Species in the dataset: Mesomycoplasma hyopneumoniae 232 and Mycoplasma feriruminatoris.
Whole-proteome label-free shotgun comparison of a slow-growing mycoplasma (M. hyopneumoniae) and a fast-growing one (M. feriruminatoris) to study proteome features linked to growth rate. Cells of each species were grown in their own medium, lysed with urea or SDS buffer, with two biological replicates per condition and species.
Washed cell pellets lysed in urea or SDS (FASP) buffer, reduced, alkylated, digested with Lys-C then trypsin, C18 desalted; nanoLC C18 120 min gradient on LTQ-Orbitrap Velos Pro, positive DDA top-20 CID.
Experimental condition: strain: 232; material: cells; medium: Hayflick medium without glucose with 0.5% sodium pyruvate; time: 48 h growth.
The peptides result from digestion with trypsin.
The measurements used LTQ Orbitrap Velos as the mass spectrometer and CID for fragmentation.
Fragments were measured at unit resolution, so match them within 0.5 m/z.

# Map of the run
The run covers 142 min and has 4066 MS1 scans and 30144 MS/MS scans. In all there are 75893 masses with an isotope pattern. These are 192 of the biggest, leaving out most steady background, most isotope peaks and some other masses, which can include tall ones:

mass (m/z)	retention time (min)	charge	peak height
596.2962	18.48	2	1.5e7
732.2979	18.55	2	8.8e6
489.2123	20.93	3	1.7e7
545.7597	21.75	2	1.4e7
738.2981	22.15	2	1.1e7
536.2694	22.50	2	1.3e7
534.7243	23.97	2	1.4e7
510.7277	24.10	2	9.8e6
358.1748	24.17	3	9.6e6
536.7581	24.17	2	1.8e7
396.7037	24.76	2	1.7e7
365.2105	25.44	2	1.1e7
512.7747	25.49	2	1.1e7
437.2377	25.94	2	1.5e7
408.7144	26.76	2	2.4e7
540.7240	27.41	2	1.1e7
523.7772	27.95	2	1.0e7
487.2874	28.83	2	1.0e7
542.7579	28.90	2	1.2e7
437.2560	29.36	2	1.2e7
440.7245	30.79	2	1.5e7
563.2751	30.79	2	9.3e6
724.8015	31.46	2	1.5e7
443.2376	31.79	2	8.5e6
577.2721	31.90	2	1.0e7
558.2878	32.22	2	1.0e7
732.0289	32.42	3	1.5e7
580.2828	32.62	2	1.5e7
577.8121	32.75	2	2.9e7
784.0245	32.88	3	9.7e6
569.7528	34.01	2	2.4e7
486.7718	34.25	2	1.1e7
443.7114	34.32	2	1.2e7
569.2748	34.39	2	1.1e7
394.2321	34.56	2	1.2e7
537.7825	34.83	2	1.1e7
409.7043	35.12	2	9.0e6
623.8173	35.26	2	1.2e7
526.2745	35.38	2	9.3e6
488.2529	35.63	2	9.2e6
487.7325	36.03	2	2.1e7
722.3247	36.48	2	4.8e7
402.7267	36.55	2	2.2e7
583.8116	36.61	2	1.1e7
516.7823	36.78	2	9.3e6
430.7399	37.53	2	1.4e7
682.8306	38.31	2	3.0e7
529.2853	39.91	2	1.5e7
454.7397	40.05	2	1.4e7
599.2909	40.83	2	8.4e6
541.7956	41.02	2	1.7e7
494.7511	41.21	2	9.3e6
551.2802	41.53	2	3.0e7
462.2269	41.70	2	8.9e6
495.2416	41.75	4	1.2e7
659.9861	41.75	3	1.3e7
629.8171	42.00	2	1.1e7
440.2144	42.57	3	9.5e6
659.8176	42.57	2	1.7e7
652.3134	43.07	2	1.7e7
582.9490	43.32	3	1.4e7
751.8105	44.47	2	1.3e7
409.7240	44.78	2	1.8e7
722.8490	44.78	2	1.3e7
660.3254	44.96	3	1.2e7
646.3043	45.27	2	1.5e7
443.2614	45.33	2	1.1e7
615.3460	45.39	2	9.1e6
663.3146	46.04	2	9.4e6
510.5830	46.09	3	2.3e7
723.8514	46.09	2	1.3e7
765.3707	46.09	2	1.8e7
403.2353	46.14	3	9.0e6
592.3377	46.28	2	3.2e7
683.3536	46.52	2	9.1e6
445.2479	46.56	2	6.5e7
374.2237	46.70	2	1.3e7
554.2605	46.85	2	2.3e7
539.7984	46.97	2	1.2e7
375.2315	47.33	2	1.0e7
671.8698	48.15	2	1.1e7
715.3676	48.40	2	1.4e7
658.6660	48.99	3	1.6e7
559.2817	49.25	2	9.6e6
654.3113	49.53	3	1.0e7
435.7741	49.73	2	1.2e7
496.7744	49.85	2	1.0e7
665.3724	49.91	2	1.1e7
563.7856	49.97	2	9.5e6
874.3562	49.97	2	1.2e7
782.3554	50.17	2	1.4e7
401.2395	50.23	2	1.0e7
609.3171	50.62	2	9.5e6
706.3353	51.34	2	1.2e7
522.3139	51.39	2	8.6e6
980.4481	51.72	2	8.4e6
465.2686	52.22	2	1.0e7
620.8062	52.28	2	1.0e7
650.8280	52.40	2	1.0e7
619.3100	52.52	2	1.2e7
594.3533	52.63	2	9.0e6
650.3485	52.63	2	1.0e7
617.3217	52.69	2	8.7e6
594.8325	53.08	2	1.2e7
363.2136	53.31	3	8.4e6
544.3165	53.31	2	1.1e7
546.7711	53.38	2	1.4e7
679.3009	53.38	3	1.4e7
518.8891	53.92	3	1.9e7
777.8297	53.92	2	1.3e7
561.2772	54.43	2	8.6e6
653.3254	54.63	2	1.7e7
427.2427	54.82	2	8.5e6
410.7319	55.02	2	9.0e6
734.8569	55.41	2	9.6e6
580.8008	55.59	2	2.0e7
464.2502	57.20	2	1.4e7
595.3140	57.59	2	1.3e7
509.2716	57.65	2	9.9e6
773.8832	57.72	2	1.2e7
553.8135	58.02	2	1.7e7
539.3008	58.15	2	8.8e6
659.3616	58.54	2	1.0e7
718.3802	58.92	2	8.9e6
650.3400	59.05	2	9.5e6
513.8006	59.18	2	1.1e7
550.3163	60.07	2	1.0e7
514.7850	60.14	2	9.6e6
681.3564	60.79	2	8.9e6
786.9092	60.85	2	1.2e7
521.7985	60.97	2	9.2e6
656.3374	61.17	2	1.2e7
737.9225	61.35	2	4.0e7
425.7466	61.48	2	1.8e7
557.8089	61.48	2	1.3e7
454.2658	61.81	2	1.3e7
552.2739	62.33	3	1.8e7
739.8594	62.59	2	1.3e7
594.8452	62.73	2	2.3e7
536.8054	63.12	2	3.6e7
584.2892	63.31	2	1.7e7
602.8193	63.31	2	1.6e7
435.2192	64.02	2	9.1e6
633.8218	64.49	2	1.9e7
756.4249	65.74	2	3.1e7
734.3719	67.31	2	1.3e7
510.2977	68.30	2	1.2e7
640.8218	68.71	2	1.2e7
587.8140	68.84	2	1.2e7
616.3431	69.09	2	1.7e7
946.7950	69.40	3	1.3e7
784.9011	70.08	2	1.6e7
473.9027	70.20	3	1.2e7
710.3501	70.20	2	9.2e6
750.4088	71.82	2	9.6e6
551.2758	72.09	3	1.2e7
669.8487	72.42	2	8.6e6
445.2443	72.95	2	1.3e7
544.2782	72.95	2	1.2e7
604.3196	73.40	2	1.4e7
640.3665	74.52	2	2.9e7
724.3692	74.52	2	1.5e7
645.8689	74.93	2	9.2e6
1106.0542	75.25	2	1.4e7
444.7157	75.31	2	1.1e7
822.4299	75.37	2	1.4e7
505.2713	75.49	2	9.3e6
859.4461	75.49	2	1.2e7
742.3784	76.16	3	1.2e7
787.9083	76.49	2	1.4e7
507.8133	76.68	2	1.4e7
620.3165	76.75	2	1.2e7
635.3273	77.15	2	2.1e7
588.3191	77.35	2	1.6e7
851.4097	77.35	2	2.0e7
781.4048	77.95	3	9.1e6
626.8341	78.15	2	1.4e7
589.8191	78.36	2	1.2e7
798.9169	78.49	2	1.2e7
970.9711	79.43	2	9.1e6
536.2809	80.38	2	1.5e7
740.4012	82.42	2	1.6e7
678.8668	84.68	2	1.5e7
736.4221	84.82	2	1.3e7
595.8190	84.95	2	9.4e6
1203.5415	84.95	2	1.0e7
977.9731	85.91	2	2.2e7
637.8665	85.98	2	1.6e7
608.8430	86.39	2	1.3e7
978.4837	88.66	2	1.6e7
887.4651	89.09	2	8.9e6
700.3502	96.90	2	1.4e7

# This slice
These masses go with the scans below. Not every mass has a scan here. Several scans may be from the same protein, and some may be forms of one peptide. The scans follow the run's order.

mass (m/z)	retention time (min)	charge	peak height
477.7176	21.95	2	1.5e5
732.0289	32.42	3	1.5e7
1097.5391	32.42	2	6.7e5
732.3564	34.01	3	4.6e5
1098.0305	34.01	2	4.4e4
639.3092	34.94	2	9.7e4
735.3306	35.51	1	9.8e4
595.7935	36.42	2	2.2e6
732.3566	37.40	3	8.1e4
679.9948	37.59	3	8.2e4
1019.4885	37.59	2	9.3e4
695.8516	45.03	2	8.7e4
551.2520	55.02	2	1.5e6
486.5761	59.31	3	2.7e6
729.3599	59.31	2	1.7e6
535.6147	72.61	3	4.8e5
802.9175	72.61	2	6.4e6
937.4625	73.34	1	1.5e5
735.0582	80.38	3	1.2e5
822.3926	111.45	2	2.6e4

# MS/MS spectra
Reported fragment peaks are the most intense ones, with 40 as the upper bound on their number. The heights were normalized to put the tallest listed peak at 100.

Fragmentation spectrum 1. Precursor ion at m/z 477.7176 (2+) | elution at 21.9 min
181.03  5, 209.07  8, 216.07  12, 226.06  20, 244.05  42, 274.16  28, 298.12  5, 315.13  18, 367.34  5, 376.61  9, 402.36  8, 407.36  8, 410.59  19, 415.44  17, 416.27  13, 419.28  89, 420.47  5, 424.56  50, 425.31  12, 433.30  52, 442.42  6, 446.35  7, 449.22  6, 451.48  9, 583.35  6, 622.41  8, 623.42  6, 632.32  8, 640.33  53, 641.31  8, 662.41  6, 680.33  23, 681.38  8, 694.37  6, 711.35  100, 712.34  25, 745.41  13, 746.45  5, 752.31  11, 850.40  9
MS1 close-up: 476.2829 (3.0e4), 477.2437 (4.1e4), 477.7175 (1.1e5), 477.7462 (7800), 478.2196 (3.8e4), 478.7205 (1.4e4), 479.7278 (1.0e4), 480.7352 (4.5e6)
What it could be:
1. NEAGDHQLA (99%)
Labelled peaks:
* 216.07 = a2
* 226.06 = b2-H2O
* 244.05 = b2
* 298.12 = b3-NH3
* 315.13 = b3
* 433.30 = b8^2
* 583.35 = y5
* 640.33 = y6
* 641.31 = y6 isotope
* 694.37 = y7-NH3
* 711.35 = y7
* 712.34 = y7 isotope
* 752.31 = b7

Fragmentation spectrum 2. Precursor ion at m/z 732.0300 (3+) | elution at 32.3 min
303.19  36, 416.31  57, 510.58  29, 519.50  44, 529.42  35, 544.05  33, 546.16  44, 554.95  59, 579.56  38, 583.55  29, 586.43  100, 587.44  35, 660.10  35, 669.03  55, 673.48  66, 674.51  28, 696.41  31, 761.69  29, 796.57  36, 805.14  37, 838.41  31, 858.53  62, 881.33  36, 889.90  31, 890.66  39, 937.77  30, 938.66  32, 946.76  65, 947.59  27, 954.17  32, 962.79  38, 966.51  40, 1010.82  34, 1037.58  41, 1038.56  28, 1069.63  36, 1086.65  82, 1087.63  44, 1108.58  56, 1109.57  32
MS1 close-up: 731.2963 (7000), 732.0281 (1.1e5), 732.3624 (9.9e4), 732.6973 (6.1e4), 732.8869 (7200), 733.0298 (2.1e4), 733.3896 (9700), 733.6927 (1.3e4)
What it could be:
1. GNVSSHQQQAAGGNQGSGLIQR (99%)
Labelled peaks:
* 303.19 = y2
* 416.31 = y3
* 510.58 = b10-H2O^2
* 519.50 = b10^2
* 529.42 = y4
* 544.05 = y11^2
* 554.95 = b11^2
* 579.56 = y12^2
* 583.55 = b12^2
* 586.43 = y5
* 587.44 = y5 isotope
* 669.03 = b14^2
* 673.48 = y6
* 674.51 = y6 isotope
* 761.69 = b16^2
* 805.14 = b17^2
* 838.41 = b8
* 858.53 = y8
* 889.90 = b19^2
* 937.77 = b20-H2O^2
* 946.76 = b20^2
* 962.79 = y19^2
* 966.51 = b9
* 1010.82 = b21^2
* 1037.58 = b10
* 1038.56 = b10 isotope
* 1086.65 = y11
* 1087.63 = y11 isotope
* 1108.58 = b11
* 1109.57 = b11 isotope

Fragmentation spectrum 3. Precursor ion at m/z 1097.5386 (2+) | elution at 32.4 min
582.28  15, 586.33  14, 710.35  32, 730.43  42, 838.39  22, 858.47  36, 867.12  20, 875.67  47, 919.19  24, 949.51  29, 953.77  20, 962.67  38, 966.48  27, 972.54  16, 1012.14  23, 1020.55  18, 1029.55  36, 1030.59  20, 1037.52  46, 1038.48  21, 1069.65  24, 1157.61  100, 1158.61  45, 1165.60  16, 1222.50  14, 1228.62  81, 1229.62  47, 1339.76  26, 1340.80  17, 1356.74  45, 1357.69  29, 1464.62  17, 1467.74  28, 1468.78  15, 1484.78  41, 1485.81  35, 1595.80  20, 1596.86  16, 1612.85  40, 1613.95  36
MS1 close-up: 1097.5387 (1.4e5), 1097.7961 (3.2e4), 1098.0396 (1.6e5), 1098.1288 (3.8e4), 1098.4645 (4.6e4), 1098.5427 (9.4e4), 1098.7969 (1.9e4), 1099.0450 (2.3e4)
Same neutral mass as scan 2, in a different charge state and at about the same time. Shared peaks include scan 2's b8, b9, b10, y5, y8 and y19^2.
What it could be:
1. GNVSSHQQQAAGGNQGSGLIQR (99%)
Labelled peaks:
* 582.28 = b6
* 586.33 = y5
* 710.35 = b7
* 730.43 = y7
* 838.39 = b8
* 858.47 = y8
* 875.67 = y17^2
* 919.19 = y18^2
* 949.51 = b9-NH3
* 962.67 = y19^2
* 966.48 = b9
* 972.54 = y9
* 1012.14 = y20^2
* 1020.55 = b10-NH3
* 1029.55 = y10
* 1030.59 = y10 isotope
* 1037.52 = b10
* 1038.48 = b10 isotope
* 1157.61 = y12
* 1158.61 = y12 isotope
* 1165.60 = b12
* 1222.50 = b13
* 1228.62 = y13
* 1229.62 = y13 isotope
* 1339.76 = y14-NH3
* 1340.80 = y14-NH3 isotope
* 1356.74 = y14
* 1357.69 = y14 isotope
* 1464.62 = b15
* 1467.74 = y15-NH3
* 1468.78 = y15-NH3 isotope
* 1484.78 = y15
* 1485.81 = y15 isotope
* 1595.80 = y16-NH3
* 1596.86 = y16-NH3 isotope
* 1612.85 = y16
* 1613.95 = y16 isotope

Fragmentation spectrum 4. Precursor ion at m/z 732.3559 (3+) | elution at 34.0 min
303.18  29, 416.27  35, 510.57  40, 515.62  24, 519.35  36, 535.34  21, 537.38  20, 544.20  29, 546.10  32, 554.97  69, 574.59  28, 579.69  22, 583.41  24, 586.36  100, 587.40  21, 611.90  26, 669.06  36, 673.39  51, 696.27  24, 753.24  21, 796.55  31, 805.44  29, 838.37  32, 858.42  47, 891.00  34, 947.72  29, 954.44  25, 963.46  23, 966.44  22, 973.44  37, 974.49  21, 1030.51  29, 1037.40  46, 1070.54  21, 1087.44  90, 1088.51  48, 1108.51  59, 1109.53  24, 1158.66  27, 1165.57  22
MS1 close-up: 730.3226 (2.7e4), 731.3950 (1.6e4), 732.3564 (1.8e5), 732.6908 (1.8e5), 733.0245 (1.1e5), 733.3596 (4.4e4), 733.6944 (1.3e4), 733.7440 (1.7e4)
Against scan 2, the neutral mass is about 0.98 Da heavier. The peaks in common include scan 2's b17^2, y2, y3, y5, y6, y8, y11^2 and y12^2.
What it could be:
1. GNVSSHQQQAAGGN(deam)QGSGLIQR (95%)
Labelled peaks:
* 303.18 = y2
* 416.27 = y3
* 519.35 = b10^2
* 535.34 = y11-H2O^2
* 544.20 = y11^2
* 554.97 = b11^2
* 579.69 = y12^2
* 583.41 = b12^2
* 586.36 = y5
* 587.40 = y5 isotope
* 611.90 = b13^2
* 669.06 = b14^2
* 673.39 = y6
* 796.55 = b17-H2O^2
* 805.44 = b17^2
* 838.37 = b8
* 858.42 = y8
* 954.44 = y19-NH3^2 or y19-H2O^2
* 963.46 = y19^2
* 966.44 = b9
* 973.44 = y9
* 974.49 = y9 isotope
* 1030.51 = y10
* 1037.40 = b10
* 1070.54 = y11-NH3
* 1087.44 = y11
* 1088.51 = y11 isotope
* 1108.51 = b11
* 1109.53 = b11 isotope
* 1158.66 = y12
* 1165.57 = b12

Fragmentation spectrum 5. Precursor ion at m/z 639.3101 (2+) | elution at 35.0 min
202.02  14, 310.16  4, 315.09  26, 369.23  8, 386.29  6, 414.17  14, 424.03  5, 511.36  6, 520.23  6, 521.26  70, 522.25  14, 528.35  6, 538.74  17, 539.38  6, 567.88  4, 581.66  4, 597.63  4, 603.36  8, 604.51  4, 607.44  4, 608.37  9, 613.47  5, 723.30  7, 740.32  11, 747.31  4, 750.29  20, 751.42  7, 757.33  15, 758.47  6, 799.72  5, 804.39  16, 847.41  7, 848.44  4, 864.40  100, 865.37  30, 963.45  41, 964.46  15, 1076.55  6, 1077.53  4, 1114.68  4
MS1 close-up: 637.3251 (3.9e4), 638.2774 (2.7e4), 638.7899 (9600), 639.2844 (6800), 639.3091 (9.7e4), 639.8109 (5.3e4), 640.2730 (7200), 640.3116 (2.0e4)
What it could be:
1. SNLVNNDPNYK (99%)
Labelled peaks:
* 202.02 = b2
* 310.16 = y2
* 315.09 = b3
* 386.29 = a4
* 414.17 = b4
* 511.36 = b5-NH3
* 521.26 = y4
* 522.25 = y4 isotope
* 528.35 = b5
* 538.74 = y9^2
* 740.32 = b7-NH3
* 750.29 = y6
* 751.42 = y6 isotope
* 757.33 = b7
* 758.47 = b7 isotope
* 847.41 = y7-NH3
* 848.44 = y7-NH3 isotope
* 864.40 = y7
* 865.37 = y7 isotope
* 963.45 = y8
* 964.46 = y8 isotope
* 1076.55 = y9
* 1077.53 = y9 isotope

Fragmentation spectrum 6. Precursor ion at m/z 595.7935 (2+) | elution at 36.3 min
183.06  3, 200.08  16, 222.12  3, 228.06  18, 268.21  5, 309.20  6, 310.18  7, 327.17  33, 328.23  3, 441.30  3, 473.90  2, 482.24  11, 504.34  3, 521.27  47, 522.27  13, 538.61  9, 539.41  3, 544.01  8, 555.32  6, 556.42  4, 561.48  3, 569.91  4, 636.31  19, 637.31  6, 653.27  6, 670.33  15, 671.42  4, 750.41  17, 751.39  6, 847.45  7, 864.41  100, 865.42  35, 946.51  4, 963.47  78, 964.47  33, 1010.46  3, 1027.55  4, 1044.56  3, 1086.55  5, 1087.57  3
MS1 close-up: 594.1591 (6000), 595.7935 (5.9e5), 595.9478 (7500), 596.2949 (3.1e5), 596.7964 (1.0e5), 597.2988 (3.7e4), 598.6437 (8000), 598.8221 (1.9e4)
Compared with scan 5, the neutral mass is about 87.03 Da lighter. Shared peaks include scan 5's y4, y6, y7, y8 and y9^2. Moved by the same mass: scan 5's b3 to 228.06 (b2 here), b4 to 327.17 (b3 here), b5 to 441.30 (b4 here), b7 to 670.33 (b6 here).
What it could be:
1. NLVNNDPNYK (99%)
Labelled peaks:
* 200.08 = a2
* 228.06 = b2
* 309.20 = b3-H2O
* 327.17 = b3
* 441.30 = b4
* 482.24 = y8^2
* 504.34 = y4-NH3
* 521.27 = y4
* 522.27 = y4 isotope
* 538.61 = y9^2
* 555.32 = b5
* 636.31 = y5
* 637.31 = y5 isotope
* 653.27 = b6-NH3
* 670.33 = b6
* 671.42 = b6 isotope
* 750.41 = y6
* 751.39 = y6 isotope
* 847.45 = y7-NH3
* 864.41 = y7
* 865.42 = y7 isotope
* 946.51 = y8-NH3
* 963.47 = y8
* 964.47 = y8 isotope
* 1027.55 = b9-NH3
* 1044.56 = b9

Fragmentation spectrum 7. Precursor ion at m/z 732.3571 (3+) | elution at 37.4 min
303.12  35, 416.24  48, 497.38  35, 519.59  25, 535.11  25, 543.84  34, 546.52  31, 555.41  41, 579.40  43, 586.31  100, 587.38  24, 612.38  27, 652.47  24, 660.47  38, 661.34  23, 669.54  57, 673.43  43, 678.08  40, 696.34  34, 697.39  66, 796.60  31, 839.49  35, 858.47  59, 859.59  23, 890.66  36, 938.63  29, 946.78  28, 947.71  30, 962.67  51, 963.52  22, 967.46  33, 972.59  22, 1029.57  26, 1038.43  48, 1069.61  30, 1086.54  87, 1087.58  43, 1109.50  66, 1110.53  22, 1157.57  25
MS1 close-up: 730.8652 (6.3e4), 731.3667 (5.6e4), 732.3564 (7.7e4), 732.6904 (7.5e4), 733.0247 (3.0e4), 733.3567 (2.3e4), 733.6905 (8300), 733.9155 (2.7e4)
The same precursor as scan 4, but 3 min later. A modification may sit on another residue here, which would move the fragments between the two sites. Shared peaks include scan 4's b14^2, y2, y3, y5, y6, y8, y11^2 and y12^2.
What it could be:
1. GN(deam)VSSHQQQAAGGNQGSGLIQR (55%)
2. GNVSSHQQ(deam)QAAGGNQGSGLIQR (15%)
3. GNVSSHQ(deam)QQAAGGNQGSGLIQR (15%)
4. GNVSSHQQQ(deam)AAGGNQGSGLIQR (5%)
Labelled peaks, assuming the first:
* 303.12 = y2
* 416.24 = y3
* 519.59 = b10^2
* 543.84 = y11^2
* 555.41 = b11^2
* 579.40 = y12^2
* 586.31 = y5
* 587.38 = y5 isotope
* 612.38 = b13^2
* 660.47 = b14-H2O^2
* 669.54 = b14^2
* 673.43 = y6
* 839.49 = b8
* 858.47 = y8
* 859.59 = y8 isotope
* 890.66 = b19^2
* 946.78 = b20^2
* 962.67 = y19^2
* 967.46 = b9
* 972.59 = y9
* 1029.57 = y10
* 1038.43 = b10
* 1069.61 = y21^2
* 1086.54 = y11
* 1087.58 = y11 isotope
* 1109.50 = b11
* 1110.53 = b11 isotope
* 1157.57 = y12

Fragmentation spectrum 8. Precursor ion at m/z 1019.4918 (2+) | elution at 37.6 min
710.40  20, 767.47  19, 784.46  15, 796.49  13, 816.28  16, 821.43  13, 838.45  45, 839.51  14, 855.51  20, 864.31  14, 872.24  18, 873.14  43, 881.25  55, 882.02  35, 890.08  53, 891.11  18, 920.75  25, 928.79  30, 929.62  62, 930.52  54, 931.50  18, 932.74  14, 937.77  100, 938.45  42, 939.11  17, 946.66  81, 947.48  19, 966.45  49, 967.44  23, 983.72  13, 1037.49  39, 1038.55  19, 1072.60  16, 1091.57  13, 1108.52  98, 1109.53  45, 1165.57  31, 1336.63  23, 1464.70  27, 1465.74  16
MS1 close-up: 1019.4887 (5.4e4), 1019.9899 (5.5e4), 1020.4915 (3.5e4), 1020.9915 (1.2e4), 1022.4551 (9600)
Against scan 3, the neutral mass is about 156.09 Da lighter. Recurring here: that scan's b7, b8, b9, b10, b12 and b15. Shifted by that mass: scan 3's y13 to 1072.60 (y12 here).
What it could be:
1. GNVSSHQQQAAGGNQGSGLIQ (99%)
Labelled peaks:
* 710.40 = b7
* 821.43 = b8-NH3
* 838.45 = b8
* 839.51 = b8 isotope
* 855.51 = y9-H2O
* 890.08 = b19^2
* 930.52 = y10
* 931.50 = y10 isotope
* 938.45 = a9
* 946.66 = b20^2
* 966.45 = b9
* 967.44 = b9 isotope
* 1037.49 = b10
* 1038.55 = b10 isotope
* 1072.60 = y12
* 1091.57 = b11-NH3
* 1108.52 = b11
* 1109.53 = b11 isotope
* 1165.57 = b12
* 1336.63 = b14
* 1464.70 = b15
* 1465.74 = b15 isotope

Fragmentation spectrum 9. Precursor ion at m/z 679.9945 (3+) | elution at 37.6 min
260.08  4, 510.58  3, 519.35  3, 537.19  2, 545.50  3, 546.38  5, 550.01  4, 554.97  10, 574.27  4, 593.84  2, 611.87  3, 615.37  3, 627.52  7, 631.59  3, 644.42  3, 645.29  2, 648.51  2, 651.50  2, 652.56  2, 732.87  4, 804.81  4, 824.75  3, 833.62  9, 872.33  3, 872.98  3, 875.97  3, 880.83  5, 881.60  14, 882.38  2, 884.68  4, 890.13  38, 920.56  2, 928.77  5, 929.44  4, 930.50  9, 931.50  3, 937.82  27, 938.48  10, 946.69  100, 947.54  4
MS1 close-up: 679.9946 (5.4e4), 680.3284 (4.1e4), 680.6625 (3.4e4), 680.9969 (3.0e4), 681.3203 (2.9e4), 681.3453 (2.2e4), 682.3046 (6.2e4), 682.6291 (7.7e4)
Same neutral mass as scan 8, at another charge and at about the same time. Recurring here: that scan's b19^2, b20^2 and y10.
What it could be:
1. GNVSSHQQQAAGGNQGSGLIQ (99%)
Labelled peaks:
* 260.08 = y2
* 519.35 = b10^2
* 554.97 = b11^2
* 574.27 = y6
* 611.87 = b13^2
* 732.87 = b15^2
* 804.81 = b17^2
* 833.62 = b18^2
* 884.68 = y18^2
* 890.13 = b19^2
* 930.50 = y10
* 931.50 = y10 isotope
* 937.82 = b20-H2O^2 or b20-NH3^2
* 938.48 = a9
* 946.69 = b20^2

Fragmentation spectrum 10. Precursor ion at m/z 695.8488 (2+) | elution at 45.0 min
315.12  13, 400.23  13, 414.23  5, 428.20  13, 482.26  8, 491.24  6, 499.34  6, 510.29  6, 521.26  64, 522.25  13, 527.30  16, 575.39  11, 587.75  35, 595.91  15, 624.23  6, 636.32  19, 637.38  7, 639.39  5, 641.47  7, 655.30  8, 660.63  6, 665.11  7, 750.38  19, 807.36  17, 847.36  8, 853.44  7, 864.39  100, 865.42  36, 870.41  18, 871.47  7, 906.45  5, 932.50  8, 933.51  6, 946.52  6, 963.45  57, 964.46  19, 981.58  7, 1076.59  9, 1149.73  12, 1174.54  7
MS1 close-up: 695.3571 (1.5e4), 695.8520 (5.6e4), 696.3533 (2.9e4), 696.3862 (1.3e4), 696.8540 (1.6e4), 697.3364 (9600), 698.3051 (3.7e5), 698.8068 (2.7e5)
Compared with scan 5, this peptide measures about 113.08 Da heavier. Recurring here: scan 5's y4, y6, y7, y8 and y9. Shifted by that mass: scan 5's b2 to 315.12 (b3 here), b3 to 428.20 (b4 here), b4 to 527.30 (b5 here), b5 to 641.47 (b6 here), b7 to 870.41 (b8 here).
What it could be:
1. LSNLVNNDPNYK (99%)
Labelled peaks:
* 315.12 = b3
* 400.23 = a4
* 428.20 = b4
* 482.26 = y8^2
* 499.34 = a5
* 510.29 = b5-NH3
* 521.26 = y4
* 522.25 = y4 isotope
* 527.30 = b5
* 595.91 = y10^2
* 624.23 = b6-NH3
* 636.32 = y5
* 637.38 = y5 isotope
* 639.39 = y11^2
* 641.47 = b6
* 750.38 = y6
* 847.36 = y7-NH3
* 853.44 = b8-NH3
* 864.39 = y7
* 865.42 = y7 isotope
* 870.41 = b8
* 871.47 = b8 isotope
* 946.52 = y8-NH3
* 963.45 = y8
* 964.46 = y8 isotope
* 1076.59 = y9

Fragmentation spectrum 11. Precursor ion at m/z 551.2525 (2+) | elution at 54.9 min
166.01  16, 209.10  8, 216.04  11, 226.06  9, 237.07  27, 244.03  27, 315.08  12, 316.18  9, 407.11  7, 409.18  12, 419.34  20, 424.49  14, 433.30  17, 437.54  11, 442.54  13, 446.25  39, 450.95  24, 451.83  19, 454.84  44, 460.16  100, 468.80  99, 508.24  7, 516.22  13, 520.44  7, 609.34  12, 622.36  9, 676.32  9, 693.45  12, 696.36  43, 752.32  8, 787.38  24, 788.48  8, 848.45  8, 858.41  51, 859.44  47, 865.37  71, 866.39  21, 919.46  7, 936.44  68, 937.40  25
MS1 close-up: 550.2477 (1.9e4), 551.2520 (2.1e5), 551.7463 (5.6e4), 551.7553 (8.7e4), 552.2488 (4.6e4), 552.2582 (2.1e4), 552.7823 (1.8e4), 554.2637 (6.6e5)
Relative to scan 1, this peptide measures about 147.07 Da heavier. The peaks in common include scan 1's b2, b3, b7 and b8^2. Shifted by that mass: that scan's y6 to 787.38 (y7 here), y7 to 858.41 (y8 here).
What it could be:
1. NEAGDHQLAF (99%)
Labelled peaks:
* 166.01 = y1
* 216.04 = a2
* 226.06 = b2-H2O
* 237.07 = y2
* 244.03 = b2
* 315.08 = b3
* 433.30 = b8^2
* 460.16 = y4-H2O
* 468.80 = b9^2
* 752.32 = b7
* 787.38 = y7
* 788.48 = y7 isotope
* 858.41 = y8
* 865.37 = b8
* 866.39 = b8 isotope
* 919.46 = b9-NH3
* 936.44 = b9
* 937.40 = b9 isotope

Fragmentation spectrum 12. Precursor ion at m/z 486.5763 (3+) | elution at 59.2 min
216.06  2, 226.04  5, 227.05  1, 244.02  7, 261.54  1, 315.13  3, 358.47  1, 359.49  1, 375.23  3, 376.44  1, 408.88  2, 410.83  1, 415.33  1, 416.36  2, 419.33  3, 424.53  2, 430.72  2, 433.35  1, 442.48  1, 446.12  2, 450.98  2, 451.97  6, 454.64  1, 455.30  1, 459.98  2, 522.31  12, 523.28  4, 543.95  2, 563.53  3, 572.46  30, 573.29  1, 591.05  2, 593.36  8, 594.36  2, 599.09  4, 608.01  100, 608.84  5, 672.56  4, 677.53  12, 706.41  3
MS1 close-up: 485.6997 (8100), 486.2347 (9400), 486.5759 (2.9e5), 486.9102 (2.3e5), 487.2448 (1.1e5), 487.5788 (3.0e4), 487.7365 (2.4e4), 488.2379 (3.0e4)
Relative to scan 11, the neutral mass is about 356.22 Da heavier. Recurring here: that scan's b2 and b3. Moved by the same mass: that scan's y1 to 522.31 (y4 here), y2 to 593.36 (y5 here).
What it could be:
1. NEAGDHQLAFSLR (99%)
Labelled peaks:
* 216.06 = a2
* 226.04 = b2-H2O
* 244.02 = b2
* 315.13 = b3
* 375.23 = y3
* 522.31 = y4
* 523.28 = y4 isotope
* 543.95 = y9^2
* 572.46 = y10^2
* 593.36 = y5
* 594.36 = y5 isotope
* 608.01 = y11^2
* 672.56 = y12^2
* 706.41 = y6

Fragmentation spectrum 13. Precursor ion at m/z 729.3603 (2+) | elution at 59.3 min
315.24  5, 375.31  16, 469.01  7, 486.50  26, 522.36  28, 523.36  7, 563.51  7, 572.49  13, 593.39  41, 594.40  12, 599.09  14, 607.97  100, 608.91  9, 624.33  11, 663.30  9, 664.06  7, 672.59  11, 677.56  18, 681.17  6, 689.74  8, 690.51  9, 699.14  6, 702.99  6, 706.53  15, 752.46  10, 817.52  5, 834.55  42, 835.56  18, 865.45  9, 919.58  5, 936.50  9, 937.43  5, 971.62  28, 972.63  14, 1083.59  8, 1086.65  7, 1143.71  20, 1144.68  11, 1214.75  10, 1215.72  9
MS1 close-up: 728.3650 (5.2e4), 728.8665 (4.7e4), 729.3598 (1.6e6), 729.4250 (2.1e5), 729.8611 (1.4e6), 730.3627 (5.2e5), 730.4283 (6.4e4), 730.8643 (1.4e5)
Same neutral mass as scan 12, in a different charge state and at about the same time. Shared peaks include that scan's b3, y3, y4, y5, y6, y10^2, y11^2 and y12^2.
What it could be:
1. NEAGDHQLAFSLR (99%)
Labelled peaks:
* 315.24 = b3
* 375.31 = y3
* 469.01 = b9^2
* 486.50 = y8^2
* 522.36 = y4
* 523.36 = y4 isotope
* 563.51 = y10-H2O^2
* 572.49 = y10^2
* 593.39 = y5
* 594.40 = y5 isotope
* 599.09 = y11-H2O^2
* 607.97 = y11^2
* 624.33 = b6
* 672.59 = y12^2
* 706.53 = y6
* 752.46 = b7
* 817.52 = y7-NH3
* 834.55 = y7
* 835.56 = y7 isotope
* 865.45 = b8
* 919.58 = b9-NH3
* 936.50 = b9
* 937.43 = b9 isotope
* 971.62 = y8
* 972.63 = y8 isotope
* 1083.59 = b10
* 1086.65 = y9
* 1143.71 = y10
* 1144.68 = y10 isotope
* 1214.75 = y11
* 1215.72 = y11 isotope

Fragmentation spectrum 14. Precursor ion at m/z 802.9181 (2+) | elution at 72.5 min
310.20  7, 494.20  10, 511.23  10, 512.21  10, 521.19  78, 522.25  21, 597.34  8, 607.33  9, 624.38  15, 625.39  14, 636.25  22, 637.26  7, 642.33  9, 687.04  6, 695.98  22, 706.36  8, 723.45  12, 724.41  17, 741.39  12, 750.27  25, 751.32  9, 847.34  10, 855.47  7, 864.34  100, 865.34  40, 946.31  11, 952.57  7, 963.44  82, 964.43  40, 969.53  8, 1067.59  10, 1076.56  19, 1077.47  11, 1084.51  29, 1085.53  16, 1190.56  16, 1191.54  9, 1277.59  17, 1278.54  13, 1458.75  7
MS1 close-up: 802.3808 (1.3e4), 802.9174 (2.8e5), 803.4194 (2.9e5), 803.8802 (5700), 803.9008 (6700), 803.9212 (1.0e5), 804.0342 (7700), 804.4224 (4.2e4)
Relative to scan 10, the neutral mass is about 214.14 Da heavier. Recurring here: scan 10's y4, y5, y6, y7, y8 and y9. Shifted by that mass: that scan's b4 to 642.33 (b6 here), b5 to 741.39 (b7 here), b6 to 855.47 (b8 here), b8 to 1084.51 (b10 here).
What it could be:
1. LTLSNLVNNDPNYK (99%)
Labelled peaks:
* 511.23 = b5-H2O
* 512.21 = b5-NH3
* 521.19 = y4
* 522.25 = y4 isotope
* 624.38 = b6-H2O
* 636.25 = y5
* 637.26 = y5 isotope
* 642.33 = b6
* 687.04 = y12-H2O^2
* 695.98 = y12^2
* 723.45 = b7-H2O
* 724.41 = b7-NH3
* 741.39 = b7
* 750.27 = y6
* 751.32 = y6 isotope
* 847.34 = y7-NH3
* 855.47 = b8
* 864.34 = y7
* 865.34 = y7 isotope
* 946.31 = y8-NH3
* 952.57 = b9-NH3
* 963.44 = y8
* 964.43 = y8 isotope
* 969.53 = b9
* 1067.59 = b10-NH3
* 1076.56 = y9
* 1077.47 = y9 isotope
* 1084.51 = b10
* 1085.53 = b10 isotope
* 1190.56 = y10
* 1191.54 = y10 isotope
* 1277.59 = y11
* 1278.54 = y11 isotope
* 1458.75 = b13

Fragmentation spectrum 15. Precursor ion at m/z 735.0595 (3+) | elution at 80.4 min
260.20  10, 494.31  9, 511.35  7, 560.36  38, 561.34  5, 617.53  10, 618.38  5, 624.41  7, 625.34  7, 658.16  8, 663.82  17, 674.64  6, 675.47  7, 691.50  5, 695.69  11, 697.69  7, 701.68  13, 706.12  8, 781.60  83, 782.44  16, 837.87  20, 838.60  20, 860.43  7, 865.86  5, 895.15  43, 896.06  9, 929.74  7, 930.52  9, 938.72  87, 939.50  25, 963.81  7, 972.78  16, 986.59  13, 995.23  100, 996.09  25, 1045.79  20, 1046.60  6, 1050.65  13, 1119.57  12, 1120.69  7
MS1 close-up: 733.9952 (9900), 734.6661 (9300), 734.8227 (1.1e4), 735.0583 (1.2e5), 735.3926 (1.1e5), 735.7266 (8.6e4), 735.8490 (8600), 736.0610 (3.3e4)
What it could be:
1. LTLSNLVNNDPNYKIEDLK (99%)
Labelled peaks:
* 260.20 = y2
* 511.35 = b5-H2O
* 560.36 = y9^2
* 617.53 = y5
* 618.38 = y5 isotope
* 624.41 = b6-H2O
* 663.82 = y17^3
* 697.69 = y18^3
* 781.60 = y13^2
* 837.87 = y14^2
* 895.15 = y15^2
* 938.72 = y16^2
* 972.78 = b17^2
* 995.23 = y17^2
* 1045.79 = y18^2
* 1119.57 = y9
* 1120.69 = y9 isotope

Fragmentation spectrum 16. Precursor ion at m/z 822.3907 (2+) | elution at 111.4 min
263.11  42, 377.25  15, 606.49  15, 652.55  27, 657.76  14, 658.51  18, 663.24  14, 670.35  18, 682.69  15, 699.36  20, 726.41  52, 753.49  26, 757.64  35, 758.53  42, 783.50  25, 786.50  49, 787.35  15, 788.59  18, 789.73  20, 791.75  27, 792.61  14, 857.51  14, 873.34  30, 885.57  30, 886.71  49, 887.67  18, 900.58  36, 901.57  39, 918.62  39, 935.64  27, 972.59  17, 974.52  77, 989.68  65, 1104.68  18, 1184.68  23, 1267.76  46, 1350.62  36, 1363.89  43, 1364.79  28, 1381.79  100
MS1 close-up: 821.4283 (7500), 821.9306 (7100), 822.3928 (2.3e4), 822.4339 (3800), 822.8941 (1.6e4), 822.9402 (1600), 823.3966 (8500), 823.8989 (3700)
What it could be:
1. LMNTPITFADYNPF (99%)
Labelled peaks:
* 263.11 = y2
* 377.25 = y3
* 652.55 = b6-H2O
* 670.35 = b6
* 726.41 = y6
* 753.49 = b7-H2O
* 873.34 = y7
* 900.58 = b8-H2O
* 901.57 = b8-NH3
* 918.62 = b8
* 972.59 = b9-NH3
* 974.52 = y8
* 989.68 = b9
* 1104.68 = b10
* 1184.68 = y10
* 1267.76 = b11
* 1381.79 = b12

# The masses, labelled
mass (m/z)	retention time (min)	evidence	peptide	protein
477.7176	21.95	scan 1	NEAGDHQLA	mhp493
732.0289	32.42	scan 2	GNVSSHQQQAAGGNQGSGLIQR	mhp493
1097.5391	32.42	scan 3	GNVSSHQQQAAGGNQGSGLIQR	mhp493
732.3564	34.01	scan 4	GNVSSHQQQAAGGN(deam)QGSGLIQR	mhp493
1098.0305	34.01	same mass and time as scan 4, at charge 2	GNVSSHQQQAAGGN(deam)QGSGLIQR	mhp493
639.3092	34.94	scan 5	SNLVNNDPNYK	mhp493
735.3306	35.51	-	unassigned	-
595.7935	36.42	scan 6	NLVNNDPNYK	mhp493
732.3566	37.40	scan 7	GN(deam)VSSHQQQAAGGNQGSGLIQR (site uncertain)	mhp493
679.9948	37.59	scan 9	GNVSSHQQQAAGGNQGSGLIQ	mhp493
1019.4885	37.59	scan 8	GNVSSHQQQAAGGNQGSGLIQ	mhp493
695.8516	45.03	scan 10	LSNLVNNDPNYK	mhp493
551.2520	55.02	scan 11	NEAGDHQLAF	mhp493
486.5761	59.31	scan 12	NEAGDHQLAFSLR	mhp493
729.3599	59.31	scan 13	NEAGDHQLAFSLR	mhp493
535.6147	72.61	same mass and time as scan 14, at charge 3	LTLSNLVNNDPNYK	mhp493
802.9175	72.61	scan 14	LTLSNLVNNDPNYK	mhp493
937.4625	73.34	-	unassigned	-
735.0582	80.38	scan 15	LTLSNLVNNDPNYKIEDLK	mhp493
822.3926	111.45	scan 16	LMNTPITFADYNPF	mhp493

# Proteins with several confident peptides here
- Scans 1, 2, 3, 4, 5, 6, 7, 8, 9, 10, 11, 12, 13, 14, 15 and 16: 11 peptides of Uncharacterized protein (mhp493, Q600G2, Mesomycoplasma hyopneumoniae). These scans cover residues 1303-1321, 1325-1337, 1344-1357 and 1375-1396 of its 1879 residues.